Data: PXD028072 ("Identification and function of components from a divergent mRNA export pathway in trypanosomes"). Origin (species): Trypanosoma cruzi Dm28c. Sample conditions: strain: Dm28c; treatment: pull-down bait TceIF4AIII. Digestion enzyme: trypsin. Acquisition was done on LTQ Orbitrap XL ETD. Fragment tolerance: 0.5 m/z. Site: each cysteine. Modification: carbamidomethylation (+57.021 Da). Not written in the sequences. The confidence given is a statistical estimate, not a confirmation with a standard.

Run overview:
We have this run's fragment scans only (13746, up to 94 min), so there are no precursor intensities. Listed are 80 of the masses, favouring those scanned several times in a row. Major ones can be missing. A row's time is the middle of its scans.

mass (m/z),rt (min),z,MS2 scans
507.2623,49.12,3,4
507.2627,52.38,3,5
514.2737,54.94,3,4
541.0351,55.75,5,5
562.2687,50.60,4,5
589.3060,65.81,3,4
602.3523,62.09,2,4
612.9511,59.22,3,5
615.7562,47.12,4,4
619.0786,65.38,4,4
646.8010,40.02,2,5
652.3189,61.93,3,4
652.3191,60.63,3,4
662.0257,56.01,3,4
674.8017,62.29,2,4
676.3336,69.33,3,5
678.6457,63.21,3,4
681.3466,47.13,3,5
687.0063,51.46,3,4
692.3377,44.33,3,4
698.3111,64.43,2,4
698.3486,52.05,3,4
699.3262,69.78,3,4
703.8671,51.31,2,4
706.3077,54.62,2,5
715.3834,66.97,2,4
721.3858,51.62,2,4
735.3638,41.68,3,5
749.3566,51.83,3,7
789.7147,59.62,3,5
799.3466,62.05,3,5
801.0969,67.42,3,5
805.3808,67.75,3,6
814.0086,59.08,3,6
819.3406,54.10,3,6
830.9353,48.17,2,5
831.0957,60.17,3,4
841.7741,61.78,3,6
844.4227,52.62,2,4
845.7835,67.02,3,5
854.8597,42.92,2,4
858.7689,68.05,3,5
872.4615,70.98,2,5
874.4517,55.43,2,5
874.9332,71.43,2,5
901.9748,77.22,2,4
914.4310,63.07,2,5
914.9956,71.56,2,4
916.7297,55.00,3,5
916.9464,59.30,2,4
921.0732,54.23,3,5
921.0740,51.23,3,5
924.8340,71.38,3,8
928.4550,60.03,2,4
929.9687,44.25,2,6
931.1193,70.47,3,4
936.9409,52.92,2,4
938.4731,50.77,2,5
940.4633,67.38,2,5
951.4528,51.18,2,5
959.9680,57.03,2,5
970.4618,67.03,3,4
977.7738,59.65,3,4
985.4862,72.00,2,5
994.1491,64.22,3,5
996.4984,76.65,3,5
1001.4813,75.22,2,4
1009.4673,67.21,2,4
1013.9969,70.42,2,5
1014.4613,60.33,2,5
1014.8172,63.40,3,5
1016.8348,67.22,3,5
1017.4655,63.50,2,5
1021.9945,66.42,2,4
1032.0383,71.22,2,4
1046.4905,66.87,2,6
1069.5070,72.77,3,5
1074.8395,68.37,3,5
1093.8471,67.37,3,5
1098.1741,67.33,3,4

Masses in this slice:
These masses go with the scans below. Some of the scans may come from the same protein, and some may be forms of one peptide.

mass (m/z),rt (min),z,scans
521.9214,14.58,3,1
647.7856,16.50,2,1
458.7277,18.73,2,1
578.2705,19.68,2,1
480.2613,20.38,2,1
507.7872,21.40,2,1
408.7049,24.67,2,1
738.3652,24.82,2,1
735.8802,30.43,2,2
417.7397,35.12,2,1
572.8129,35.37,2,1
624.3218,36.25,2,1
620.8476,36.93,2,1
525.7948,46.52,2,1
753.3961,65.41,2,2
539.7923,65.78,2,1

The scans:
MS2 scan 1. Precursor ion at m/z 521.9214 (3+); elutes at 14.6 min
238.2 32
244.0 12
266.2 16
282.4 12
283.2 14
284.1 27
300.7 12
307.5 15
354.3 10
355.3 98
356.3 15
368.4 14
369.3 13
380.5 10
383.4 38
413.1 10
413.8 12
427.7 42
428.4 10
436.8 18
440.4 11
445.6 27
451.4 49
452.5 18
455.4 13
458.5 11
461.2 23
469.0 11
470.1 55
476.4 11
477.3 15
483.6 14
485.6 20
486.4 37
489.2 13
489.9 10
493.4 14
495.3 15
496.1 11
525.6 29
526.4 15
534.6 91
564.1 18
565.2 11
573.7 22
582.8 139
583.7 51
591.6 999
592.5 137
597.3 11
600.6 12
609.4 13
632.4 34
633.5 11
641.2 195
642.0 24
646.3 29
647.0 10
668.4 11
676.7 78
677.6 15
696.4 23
What it could be:
  [-17.0265]-QTAVNENSHNPNKK (99%)
From: 40S ribosomal protein S11 (TCDM_13980, V5BHG4)
Fragment assignments: 284.1 = b3, 355.3 = a4, 383.4 = b4, 470.1 = y8^2, 486.4 = y4, 534.6 = y9^2, 582.8 = y10-18^2 or y10-17^2, 591.6 = y10^2, 641.2 = y11^2, 676.7 = y12^2

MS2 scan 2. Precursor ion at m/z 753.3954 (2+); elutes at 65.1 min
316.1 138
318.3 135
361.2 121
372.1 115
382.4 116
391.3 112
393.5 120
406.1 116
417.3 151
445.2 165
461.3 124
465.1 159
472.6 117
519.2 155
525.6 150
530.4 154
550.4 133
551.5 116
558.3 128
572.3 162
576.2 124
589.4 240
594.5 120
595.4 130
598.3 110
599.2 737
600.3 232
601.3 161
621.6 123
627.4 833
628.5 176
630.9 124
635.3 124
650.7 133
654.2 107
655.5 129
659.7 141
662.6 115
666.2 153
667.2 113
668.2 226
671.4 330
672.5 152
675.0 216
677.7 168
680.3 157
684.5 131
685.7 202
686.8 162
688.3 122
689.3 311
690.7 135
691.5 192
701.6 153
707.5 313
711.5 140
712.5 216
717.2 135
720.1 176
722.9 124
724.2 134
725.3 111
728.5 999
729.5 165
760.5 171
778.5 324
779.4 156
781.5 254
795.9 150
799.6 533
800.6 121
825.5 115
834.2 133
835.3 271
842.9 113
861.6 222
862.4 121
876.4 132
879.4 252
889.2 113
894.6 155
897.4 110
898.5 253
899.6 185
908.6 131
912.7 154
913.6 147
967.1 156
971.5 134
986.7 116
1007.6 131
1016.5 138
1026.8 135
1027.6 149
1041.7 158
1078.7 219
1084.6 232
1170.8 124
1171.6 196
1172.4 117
What it could be:
  STFEELATPLLER (99%)
From: Heat shock protein (TCDM_05266, V5DFF3)
Fragment assignments: 417.3 = y3, 530.4 = y4, 627.4 = y5, 628.5 = y5 isotope, 689.3 = b6-18, 707.5 = b6, 728.5 = y6, 729.5 = y6 isotope, 778.5 = b7, 779.4 = b7 isotope, 781.5 = y7-18, 799.6 = y7, 800.6 = y7 isotope, 879.4 = b8, 894.6 = y8-18, 1041.7 = y9

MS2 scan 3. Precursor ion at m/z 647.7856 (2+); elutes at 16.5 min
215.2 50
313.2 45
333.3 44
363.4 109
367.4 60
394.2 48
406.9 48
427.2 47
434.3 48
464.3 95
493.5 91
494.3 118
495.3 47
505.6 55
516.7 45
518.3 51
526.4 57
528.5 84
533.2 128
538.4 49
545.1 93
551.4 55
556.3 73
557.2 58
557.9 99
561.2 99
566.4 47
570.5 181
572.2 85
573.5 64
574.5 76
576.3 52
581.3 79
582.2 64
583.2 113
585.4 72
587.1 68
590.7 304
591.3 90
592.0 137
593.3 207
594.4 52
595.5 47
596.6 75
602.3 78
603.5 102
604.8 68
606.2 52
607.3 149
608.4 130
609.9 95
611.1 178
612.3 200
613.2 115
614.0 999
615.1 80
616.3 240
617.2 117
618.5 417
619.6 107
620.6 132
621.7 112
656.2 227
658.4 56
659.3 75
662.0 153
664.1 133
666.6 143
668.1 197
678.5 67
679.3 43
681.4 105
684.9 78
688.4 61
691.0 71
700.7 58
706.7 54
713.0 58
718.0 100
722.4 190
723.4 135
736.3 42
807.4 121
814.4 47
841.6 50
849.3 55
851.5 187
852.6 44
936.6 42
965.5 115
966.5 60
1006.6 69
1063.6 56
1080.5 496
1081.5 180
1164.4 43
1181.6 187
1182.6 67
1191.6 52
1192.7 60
What it could be:
  ITDNEEETSEK (99%)
From: Heat shock protein (TCDM_05266, V5DFF3)
Fragment assignments: 215.2 = b2, 363.4 = y3, 427.2 = b4-17, 464.3 = y4, 556.3 = b5-17, 576.3 = y5-17, 591.3 = y10^2, 593.3 = y5, 594.4 = y5 isotope, 722.4 = y6, 814.4 = b7-17, 851.5 = y7, 852.6 = y7 isotope, 965.5 = y8, 966.5 = y8 isotope, 1080.5 = y9, 1081.5 = y9 isotope, 1164.4 = y10-17, 1181.6 = y10, 1182.6 = y10 isotope

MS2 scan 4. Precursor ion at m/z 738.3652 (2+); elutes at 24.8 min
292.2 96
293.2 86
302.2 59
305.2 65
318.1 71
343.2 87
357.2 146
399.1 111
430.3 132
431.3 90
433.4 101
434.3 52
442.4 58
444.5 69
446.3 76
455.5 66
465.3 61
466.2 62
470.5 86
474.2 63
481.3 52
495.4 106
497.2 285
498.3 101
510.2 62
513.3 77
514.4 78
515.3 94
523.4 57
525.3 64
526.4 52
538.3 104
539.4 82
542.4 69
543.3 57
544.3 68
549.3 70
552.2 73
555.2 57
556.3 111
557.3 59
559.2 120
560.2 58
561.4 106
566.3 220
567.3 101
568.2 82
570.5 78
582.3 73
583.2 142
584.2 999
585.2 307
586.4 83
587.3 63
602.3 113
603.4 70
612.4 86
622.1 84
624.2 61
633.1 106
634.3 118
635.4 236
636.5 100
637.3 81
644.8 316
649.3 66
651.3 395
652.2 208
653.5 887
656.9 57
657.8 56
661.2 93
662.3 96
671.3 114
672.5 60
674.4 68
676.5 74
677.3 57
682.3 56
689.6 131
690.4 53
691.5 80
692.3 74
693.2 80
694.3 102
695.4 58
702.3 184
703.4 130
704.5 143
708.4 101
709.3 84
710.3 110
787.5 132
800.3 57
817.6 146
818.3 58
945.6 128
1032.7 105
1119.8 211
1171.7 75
What it could be:
  AVWSSQQQQQTGK (99%)
From: Uncharacterized protein (C3747_65g25, A0A2V2WQ98)
Fragment assignments: 305.2 = y3, 357.2 = b3, 433.4 = y4, 444.5 = b4, 513.3 = b5-18, 544.3 = y5-17, 561.4 = y5, 653.5 = y11^2, 689.6 = y6, 690.4 = y6 isotope, 787.5 = b7, 817.6 = y7, 945.6 = y8, 1032.7 = y9, 1119.8 = y10, 1171.7 = b10

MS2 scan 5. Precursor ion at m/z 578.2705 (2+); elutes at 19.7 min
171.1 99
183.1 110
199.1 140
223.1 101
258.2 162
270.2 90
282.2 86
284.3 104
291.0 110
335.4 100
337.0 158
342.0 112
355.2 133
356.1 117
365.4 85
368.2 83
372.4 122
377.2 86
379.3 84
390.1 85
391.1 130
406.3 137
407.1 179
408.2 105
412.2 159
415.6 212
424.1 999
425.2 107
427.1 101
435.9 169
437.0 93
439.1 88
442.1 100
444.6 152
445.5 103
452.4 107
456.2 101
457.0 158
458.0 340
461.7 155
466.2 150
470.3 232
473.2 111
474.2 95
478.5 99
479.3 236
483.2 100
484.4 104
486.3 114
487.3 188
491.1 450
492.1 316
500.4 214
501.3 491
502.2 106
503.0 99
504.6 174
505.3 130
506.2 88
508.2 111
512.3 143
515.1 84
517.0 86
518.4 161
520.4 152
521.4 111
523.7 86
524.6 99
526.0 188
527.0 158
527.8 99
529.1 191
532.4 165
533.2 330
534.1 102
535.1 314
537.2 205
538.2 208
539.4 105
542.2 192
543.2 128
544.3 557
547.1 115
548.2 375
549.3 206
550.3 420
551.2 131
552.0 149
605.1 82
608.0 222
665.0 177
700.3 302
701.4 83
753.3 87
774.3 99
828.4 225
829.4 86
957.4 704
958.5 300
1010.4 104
What it could be:
  VVEQYM[+15.9949]ENK (90%)
From: Plasma membrane ATPase (C4B63_116g4, A0A2V2UQE4)
Fragment assignments: 171.1 = a2, 199.1 = b2, 390.1 = y3, 456.2 = b4, 537.2 = y4, 700.3 = y5, 701.4 = y5 isotope, 828.4 = y6, 829.4 = y6 isotope, 957.4 = y7, 958.5 = y7 isotope

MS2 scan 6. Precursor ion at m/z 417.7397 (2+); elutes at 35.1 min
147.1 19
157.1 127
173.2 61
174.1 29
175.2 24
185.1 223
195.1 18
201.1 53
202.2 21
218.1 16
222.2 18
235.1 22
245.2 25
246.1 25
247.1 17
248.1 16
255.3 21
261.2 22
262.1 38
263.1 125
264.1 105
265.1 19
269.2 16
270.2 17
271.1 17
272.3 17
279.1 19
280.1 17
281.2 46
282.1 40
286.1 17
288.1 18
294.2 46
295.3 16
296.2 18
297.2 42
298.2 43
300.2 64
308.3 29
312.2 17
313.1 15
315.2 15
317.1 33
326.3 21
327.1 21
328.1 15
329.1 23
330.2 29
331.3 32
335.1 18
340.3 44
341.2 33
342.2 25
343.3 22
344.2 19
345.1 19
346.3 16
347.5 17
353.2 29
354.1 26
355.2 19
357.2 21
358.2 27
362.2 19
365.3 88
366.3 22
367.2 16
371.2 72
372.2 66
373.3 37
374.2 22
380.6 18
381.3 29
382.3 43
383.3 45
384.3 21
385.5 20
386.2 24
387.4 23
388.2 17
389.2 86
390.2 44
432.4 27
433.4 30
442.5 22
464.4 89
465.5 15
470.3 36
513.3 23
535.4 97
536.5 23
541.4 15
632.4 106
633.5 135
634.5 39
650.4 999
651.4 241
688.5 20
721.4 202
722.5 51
What it could be:
  LADAVAFK (99%)
From: Ribosomal protein S19 (TCDM_13966, V5DM12)
Fragment assignments: 157.1 = a2, 185.1 = b2, 294.2 = y2, 300.2 = b3, 353.2 = b4-18, 365.3 = y3, 366.3 = y3 isotope, 371.2 = b4, 464.4 = y4, 465.5 = y4 isotope, 470.3 = b5, 535.4 = y5, 536.5 = y5 isotope, 632.4 = y6-18, 633.5 = y6-17, 634.5 = y6-17 isotope, 650.4 = y6, 651.4 = y6 isotope, 721.4 = y7, 722.5 = y7 isotope

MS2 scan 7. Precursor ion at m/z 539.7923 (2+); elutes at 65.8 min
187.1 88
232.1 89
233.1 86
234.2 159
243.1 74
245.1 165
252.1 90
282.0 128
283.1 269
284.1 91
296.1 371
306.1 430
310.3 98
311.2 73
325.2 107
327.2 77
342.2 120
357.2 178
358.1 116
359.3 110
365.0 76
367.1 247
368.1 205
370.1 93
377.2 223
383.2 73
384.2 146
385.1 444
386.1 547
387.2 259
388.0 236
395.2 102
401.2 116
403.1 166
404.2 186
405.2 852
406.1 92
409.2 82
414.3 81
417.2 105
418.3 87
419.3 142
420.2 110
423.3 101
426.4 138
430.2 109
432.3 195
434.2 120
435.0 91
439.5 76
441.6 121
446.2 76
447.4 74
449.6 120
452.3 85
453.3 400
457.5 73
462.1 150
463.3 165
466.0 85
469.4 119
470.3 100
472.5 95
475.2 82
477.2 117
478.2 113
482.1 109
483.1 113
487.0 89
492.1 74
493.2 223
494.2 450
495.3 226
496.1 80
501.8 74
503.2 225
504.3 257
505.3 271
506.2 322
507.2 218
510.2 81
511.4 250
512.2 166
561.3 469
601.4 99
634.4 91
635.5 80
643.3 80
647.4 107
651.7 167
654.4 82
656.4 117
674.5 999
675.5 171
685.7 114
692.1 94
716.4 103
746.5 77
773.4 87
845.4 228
What it could be:
  [+27.9949]-YNVLEVVSK (85%)
From: 40S ribosomal protein S11 (TCDM_13980, V5BHG4)
Fragment assignments: 234.2 = y2, 306.1 = b2, 377.2 = a3, 405.2 = b3, 406.1 = b3 isotope, 432.3 = y4, 561.3 = y5, 647.4 = b5, 656.4 = y6-18, 674.5 = y6, 675.5 = y6 isotope, 746.5 = b6, 773.4 = y7, 845.4 = b7

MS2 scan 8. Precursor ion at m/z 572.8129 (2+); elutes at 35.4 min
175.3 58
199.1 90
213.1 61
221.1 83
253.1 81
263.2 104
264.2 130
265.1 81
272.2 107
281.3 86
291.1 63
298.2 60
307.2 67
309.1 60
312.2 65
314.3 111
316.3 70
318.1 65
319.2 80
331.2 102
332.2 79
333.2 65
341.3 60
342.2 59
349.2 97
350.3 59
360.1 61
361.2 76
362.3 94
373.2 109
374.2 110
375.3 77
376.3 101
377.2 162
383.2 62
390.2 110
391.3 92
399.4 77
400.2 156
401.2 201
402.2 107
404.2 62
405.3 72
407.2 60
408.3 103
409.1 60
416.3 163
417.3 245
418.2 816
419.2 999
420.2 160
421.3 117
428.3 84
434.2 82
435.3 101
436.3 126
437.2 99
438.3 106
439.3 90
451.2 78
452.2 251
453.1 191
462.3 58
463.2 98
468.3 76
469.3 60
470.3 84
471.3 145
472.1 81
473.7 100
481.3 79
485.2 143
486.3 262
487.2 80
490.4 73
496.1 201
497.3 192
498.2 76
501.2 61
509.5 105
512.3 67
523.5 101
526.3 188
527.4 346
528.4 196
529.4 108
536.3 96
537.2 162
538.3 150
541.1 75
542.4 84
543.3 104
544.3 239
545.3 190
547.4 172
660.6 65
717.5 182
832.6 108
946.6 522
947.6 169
What it could be:
  VVNDGLGLTEK (90%)
From: RNA-editing substrate-binding complex 6 protein domain-containing protein (TCDM_02875, V5B510)
Fragment assignments: 199.1 = b2, 377.2 = y3, 400.2 = a4, 428.3 = b4, 468.3 = b5-17, 485.2 = b5, 490.4 = y4, 523.5 = y10^2, 547.4 = y5, 660.6 = y6, 717.5 = y7, 832.6 = y8, 946.6 = y9, 947.6 = y9 isotope

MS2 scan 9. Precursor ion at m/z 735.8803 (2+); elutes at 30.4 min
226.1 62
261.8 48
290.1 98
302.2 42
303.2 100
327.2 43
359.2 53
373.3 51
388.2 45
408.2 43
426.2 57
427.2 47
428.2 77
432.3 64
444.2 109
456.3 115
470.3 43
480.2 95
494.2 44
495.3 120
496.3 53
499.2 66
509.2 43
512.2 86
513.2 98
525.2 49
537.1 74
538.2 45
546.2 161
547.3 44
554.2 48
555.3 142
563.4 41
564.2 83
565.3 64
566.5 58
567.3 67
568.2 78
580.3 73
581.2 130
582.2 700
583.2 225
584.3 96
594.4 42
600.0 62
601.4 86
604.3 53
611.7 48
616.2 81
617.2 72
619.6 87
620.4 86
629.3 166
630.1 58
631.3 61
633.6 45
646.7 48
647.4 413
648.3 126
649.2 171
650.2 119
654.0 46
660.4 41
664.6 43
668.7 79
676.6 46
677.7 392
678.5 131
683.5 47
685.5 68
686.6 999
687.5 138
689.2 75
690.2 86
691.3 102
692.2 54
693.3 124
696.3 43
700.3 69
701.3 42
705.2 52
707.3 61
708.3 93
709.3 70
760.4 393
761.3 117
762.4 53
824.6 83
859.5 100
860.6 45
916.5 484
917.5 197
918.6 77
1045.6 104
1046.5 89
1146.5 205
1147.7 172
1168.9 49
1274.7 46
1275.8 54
What it could be:
  VPQTEGVITNEQR (99%)
From: Beta propeller protein (TCDM_10706, V5D2J8)
Fragment assignments: 303.2 = y2, 408.2 = b4-18, 426.2 = b4, 432.3 = y3, 546.2 = y4, 547.3 = y4 isotope, 555.3 = b5, 594.4 = b6-18, 629.3 = y5-18, 630.1 = y5-18 isotope, 647.4 = y5, 648.3 = y5 isotope, 686.6 = y12^2, 693.3 = b7-18, 760.4 = y6, 761.3 = y6 isotope, 824.6 = b8, 859.5 = y7, 860.6 = y7 isotope, 916.5 = y8, 917.5 = y8 isotope, 1045.6 = y9, 1146.5 = y10, 1147.7 = y10 isotope, 1274.7 = y11

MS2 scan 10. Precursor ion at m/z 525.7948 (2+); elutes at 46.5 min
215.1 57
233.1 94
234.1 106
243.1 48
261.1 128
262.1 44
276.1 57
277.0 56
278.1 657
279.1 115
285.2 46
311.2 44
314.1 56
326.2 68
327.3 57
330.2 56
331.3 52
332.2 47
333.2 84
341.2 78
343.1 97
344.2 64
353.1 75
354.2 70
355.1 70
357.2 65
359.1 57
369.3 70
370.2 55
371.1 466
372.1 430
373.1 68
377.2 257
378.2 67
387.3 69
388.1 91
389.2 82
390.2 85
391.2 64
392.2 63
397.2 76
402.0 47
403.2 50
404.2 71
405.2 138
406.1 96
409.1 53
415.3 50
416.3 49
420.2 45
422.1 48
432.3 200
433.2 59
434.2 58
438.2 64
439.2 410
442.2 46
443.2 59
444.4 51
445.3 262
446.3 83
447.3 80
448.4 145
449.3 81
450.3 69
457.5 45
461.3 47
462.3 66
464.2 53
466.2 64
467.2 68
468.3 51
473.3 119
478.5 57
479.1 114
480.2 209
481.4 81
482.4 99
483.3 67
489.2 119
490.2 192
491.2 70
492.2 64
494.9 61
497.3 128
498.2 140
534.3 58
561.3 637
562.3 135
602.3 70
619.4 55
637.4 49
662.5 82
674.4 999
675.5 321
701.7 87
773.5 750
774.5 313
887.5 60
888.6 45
Relative to scan 7, this peptide measures about 27.99 Da lighter. Recurring here: scan 7's y2, y4, y5, y6 and y7. Shifted by that mass: scan 7's b2 to 278.1, b3 to 377.2.
What it could be:
  YNVLEVVSK (99%)
From: 40S ribosomal protein S11 (TCDM_13980, V5BHG4)
Fragment assignments: 234.1 = y2, 261.1 = b2-17, 278.1 = b2, 333.2 = y3, 359.1 = b3-18, 377.2 = b3, 378.2 = b3 isotope, 415.3 = y4-17, 432.3 = y4, 433.2 = y4 isotope, 473.3 = b4-17, 490.2 = b4, 491.2 = b4 isotope, 561.3 = y5, 562.3 = y5 isotope, 602.3 = b5-17, 674.4 = y6, 675.5 = y6 isotope, 773.5 = y7, 774.5 = y7 isotope

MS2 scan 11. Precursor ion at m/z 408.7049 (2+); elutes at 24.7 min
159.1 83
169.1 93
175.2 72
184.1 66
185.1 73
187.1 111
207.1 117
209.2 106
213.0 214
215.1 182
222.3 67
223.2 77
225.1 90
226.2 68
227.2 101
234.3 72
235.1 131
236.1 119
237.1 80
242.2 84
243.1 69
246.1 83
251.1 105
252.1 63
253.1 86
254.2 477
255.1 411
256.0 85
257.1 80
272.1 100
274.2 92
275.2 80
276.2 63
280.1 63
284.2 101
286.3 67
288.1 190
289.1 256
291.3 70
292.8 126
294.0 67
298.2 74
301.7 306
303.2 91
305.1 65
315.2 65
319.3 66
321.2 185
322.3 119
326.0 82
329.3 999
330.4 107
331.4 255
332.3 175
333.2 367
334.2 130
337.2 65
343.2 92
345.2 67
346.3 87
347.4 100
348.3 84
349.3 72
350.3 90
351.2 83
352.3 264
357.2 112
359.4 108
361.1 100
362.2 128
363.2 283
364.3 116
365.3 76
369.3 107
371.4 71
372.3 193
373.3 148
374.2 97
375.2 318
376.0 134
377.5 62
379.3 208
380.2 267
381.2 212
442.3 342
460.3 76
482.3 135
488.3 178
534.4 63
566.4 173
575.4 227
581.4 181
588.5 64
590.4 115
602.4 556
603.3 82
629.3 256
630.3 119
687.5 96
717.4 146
What it could be:
  VDCIPGR (95%)
From: Cytochrome c oxidase subunit 2 (COXII, P98023)
Fragment assignments: 175.2 = y1, 187.1 = a2, 215.1 = b2, 301.7 = y5^2, 329.3 = y3, 357.2 = b3-18, 375.2 = b3, 442.3 = y4, 460.3 = a4, 488.3 = b4, 602.4 = y5, 603.3 = y5 isotope, 717.4 = y6

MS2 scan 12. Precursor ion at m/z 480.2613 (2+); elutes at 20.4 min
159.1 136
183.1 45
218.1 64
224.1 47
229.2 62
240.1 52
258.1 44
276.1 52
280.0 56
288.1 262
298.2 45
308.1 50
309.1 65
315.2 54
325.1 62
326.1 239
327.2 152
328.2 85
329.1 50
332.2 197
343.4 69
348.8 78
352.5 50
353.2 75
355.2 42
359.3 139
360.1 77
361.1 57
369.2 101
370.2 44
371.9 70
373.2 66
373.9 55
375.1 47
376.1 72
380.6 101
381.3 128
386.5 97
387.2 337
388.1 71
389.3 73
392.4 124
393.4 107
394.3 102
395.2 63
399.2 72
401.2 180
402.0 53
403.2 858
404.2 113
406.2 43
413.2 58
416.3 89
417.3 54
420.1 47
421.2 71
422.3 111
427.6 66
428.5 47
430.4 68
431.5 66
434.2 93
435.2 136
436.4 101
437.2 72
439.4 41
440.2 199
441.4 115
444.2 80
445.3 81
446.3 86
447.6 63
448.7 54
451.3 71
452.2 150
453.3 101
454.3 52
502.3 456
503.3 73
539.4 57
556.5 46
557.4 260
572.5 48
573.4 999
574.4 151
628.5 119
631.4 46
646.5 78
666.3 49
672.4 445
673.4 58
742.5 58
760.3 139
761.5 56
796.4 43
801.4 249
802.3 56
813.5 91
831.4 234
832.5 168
What it could be:
  SAEVAVANAK (99%)
From: Uncharacterized protein (C3747_44g141, A0A2V2X062)
Fragment assignments: 159.1 = b2, 218.1 = y2, 288.1 = b3, 332.2 = y3, 359.3 = a4, 369.2 = b4-18, 387.2 = b4, 388.1 = b4 isotope, 401.2 = y8^2, 403.2 = y4, 404.2 = y4 isotope, 440.2 = b5-18, 502.3 = y5, 503.3 = y5 isotope, 557.4 = b6, 573.4 = y6, 574.4 = y6 isotope, 628.5 = b7, 672.4 = y7, 673.4 = y7 isotope, 742.5 = b8, 796.4 = b9-17, 801.4 = y8, 802.3 = y8 isotope, 813.5 = b9

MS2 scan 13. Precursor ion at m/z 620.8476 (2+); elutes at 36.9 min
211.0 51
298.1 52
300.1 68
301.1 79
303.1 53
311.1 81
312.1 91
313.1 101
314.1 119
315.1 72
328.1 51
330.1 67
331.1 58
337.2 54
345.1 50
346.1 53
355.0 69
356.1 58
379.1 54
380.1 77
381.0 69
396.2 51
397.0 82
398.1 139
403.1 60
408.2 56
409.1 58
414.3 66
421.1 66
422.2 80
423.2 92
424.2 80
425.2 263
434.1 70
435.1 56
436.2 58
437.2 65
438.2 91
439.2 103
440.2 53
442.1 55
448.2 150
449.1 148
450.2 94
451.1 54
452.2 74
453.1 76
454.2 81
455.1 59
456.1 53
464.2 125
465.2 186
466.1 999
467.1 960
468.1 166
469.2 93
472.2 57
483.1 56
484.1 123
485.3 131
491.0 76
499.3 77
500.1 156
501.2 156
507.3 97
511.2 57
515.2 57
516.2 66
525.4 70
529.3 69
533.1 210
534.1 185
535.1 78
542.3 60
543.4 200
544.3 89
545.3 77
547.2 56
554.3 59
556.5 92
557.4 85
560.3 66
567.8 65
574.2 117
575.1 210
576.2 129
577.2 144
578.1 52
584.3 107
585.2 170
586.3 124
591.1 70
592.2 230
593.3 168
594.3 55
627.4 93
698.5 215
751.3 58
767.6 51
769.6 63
What it could be:
  ELQTAAAAAIGPK (90%)
From: Mucin-associated surface protein (MASP) (TCDM_06099, V5BCQ7)
Fragment assignments: 301.1 = y3, 414.3 = y4, 454.2 = b4-18, 472.2 = b4, 485.3 = y5, 525.4 = b5-18, 543.4 = b5, 544.3 = b5 isotope, 556.5 = y6 or y12^2, 627.4 = y7, 698.5 = y8, 769.6 = y9

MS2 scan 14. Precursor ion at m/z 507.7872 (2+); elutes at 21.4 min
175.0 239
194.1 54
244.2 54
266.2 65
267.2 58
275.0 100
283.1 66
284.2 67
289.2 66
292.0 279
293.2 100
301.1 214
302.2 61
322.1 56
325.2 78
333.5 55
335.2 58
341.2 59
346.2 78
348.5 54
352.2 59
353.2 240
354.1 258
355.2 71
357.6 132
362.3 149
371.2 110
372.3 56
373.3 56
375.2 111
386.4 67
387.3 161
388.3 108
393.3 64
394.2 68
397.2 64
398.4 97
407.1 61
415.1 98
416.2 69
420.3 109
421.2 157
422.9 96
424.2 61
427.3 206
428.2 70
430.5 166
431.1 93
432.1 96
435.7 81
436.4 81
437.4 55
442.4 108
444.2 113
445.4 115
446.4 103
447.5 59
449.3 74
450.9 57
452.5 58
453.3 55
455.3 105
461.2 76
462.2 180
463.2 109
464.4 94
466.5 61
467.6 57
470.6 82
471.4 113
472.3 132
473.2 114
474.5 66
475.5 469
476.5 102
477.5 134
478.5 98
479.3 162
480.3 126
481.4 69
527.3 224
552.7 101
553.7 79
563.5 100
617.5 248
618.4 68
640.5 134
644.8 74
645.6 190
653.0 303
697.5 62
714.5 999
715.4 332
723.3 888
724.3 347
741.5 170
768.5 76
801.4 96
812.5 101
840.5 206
What it could be:
  GSRPEITVR (99%)
From: Ribosomal protein S19 (TCDM_13966, V5DM12)
Fragment assignments: 175.0 = y1, 283.1 = b3-18, 284.2 = b3-17, 301.1 = b3, 375.2 = y3, 479.3 = y8^2, 527.3 = b5, 617.5 = y5, 618.4 = y5 isotope, 640.5 = b6, 697.5 = y6-17, 714.5 = y6, 715.4 = y6 isotope, 723.3 = b7-18, 724.3 = b7-18 isotope, 741.5 = b7, 840.5 = b8

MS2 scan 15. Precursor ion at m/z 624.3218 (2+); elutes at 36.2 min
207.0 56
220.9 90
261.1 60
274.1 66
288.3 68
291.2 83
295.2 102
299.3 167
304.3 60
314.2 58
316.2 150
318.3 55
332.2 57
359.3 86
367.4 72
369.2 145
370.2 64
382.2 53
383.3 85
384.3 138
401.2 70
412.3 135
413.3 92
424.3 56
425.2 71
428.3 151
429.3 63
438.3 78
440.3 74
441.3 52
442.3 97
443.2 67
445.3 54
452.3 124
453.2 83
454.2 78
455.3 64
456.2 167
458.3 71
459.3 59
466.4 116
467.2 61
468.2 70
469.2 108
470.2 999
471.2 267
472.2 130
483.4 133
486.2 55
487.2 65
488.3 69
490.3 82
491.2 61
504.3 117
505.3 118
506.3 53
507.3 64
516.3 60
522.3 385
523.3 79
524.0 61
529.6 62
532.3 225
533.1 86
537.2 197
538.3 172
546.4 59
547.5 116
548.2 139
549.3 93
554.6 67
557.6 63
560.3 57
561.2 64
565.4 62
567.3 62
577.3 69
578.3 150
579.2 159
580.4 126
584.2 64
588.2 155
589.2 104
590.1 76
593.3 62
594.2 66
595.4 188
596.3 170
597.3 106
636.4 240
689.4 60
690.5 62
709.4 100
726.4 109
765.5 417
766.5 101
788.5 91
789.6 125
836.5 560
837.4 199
What it could be:
  ALNIAENPSYR (99%)
From: Uncharacterized protein (TCDM_04041, V5B266)
Fragment assignments: 299.3 = b3, 383.3 = y6^2, 384.3 = a4, 412.3 = b4, 425.2 = y3, 483.4 = b5, 505.3 = y4-17, 506.3 = y4-17 isotope, 522.3 = y4, 523.3 = y4 isotope, 595.4 = b6-17, 636.4 = y5, 709.4 = b7-17, 726.4 = b7, 765.5 = y6, 766.5 = y6 isotope, 836.5 = y7, 837.4 = y7 isotope

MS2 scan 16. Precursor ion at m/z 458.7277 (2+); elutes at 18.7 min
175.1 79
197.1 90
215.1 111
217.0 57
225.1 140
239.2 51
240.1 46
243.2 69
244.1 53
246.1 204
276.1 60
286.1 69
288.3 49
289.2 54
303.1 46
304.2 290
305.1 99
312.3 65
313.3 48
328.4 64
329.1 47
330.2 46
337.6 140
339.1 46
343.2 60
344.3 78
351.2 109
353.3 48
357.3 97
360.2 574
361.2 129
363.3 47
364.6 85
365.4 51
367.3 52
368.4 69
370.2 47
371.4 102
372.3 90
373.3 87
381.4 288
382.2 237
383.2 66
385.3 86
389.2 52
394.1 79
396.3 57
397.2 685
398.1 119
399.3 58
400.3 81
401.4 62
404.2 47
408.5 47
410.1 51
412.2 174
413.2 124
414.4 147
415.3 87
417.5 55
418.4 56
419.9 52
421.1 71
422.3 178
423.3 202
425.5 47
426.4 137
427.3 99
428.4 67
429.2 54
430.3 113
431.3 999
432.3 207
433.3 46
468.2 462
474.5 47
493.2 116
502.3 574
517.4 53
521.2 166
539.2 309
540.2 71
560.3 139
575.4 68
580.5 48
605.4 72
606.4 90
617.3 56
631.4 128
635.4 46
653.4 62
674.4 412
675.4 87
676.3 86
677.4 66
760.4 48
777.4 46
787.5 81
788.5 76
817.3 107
What it could be:
  EIGDAANAR (99%)
From: Heat shock protein (TCDM_05266, V5DFF3)
Fragment assignments: 175.1 = y1, 215.1 = a2, 225.1 = b2-18, 243.2 = b2, 246.1 = y2, 343.2 = y3-17, 360.2 = y3, 361.2 = y3 isotope, 397.2 = b4-18, 398.1 = b4-18 isotope, 431.3 = y4, 432.3 = y4 isotope, 468.2 = b5-18, 502.3 = y5, 539.2 = b6-18, 540.2 = b6-18 isotope, 617.3 = y6, 674.4 = y7, 675.4 = y7 isotope, 787.5 = y8

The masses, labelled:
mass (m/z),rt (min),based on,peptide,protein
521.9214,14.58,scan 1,[-17.0265]-QTAVNENSHNPNKK,40S ribosomal protein S11 (V5BHG4)
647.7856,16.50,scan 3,ITDNEEETSEK,Heat shock protein (V5DFF3)
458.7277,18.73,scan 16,EIGDAANAR,Heat shock protein (V5DFF3)
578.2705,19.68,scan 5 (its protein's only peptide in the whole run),VVEQYM[+15.9949]ENK,Plasma membrane ATPase (A0A2V2UQE4) (rests on one peptide)
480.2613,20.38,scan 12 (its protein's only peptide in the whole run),SAEVAVANAK,Uncharacterized protein (A0A2V2X062) (rests on one peptide)
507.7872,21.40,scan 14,GSRPEITVR,Ribosomal protein S19 (V5DM12)
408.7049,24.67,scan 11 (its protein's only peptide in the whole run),VDCIPGR,COXII (rests on one peptide)
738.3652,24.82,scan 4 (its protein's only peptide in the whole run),AVWSSQQQQQTGK,Uncharacterized protein (A0A2V2WQ98) (rests on one peptide)
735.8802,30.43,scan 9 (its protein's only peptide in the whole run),VPQTEGVITNEQR,Beta propeller protein (V5D2J8) (rests on one peptide)
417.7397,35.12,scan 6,LADAVAFK,Ribosomal protein S19 (V5DM12)
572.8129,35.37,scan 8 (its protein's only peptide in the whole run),VVNDGLGLTEK,RNA-editing substrate-binding complex 6 protein domain-containing protein (V5B510) (rests on one peptide)
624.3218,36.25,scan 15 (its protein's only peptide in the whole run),ALNIAENPSYR,Uncharacterized protein (V5B266) (rests on one peptide)
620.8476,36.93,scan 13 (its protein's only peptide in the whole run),ELQTAAAAAIGPK,Mucin-associated surface protein (MASP) (V5BCQ7) (rests on one peptide)
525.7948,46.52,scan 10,YNVLEVVSK,40S ribosomal protein S11 (V5BHG4)
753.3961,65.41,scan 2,STFEELATPLLER,Heat shock protein (V5DFF3)
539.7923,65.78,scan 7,[+27.9949]-YNVLEVVSK,40S ribosomal protein S11 (V5BHG4)

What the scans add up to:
- Scans 1, 7 and 10: 2 peptides of 40S ribosomal protein S11 (TCDM_13980, V5BHG4). These scans cover residues 26-39 and 152-160 of its 173 residues.
- Scans 2, 3 and 16: 3 peptides of Heat shock protein (TCDM_05266, V5DFF3). These scans cover residues 310-322, 546-556 and 678-686 of its 832 residues.
- Scans 6 and 14: 2 peptides of Ribosomal protein S19 (TCDM_13966, V5DM12). These scans cover residues 103-111 and 147-154 of its 167 residues.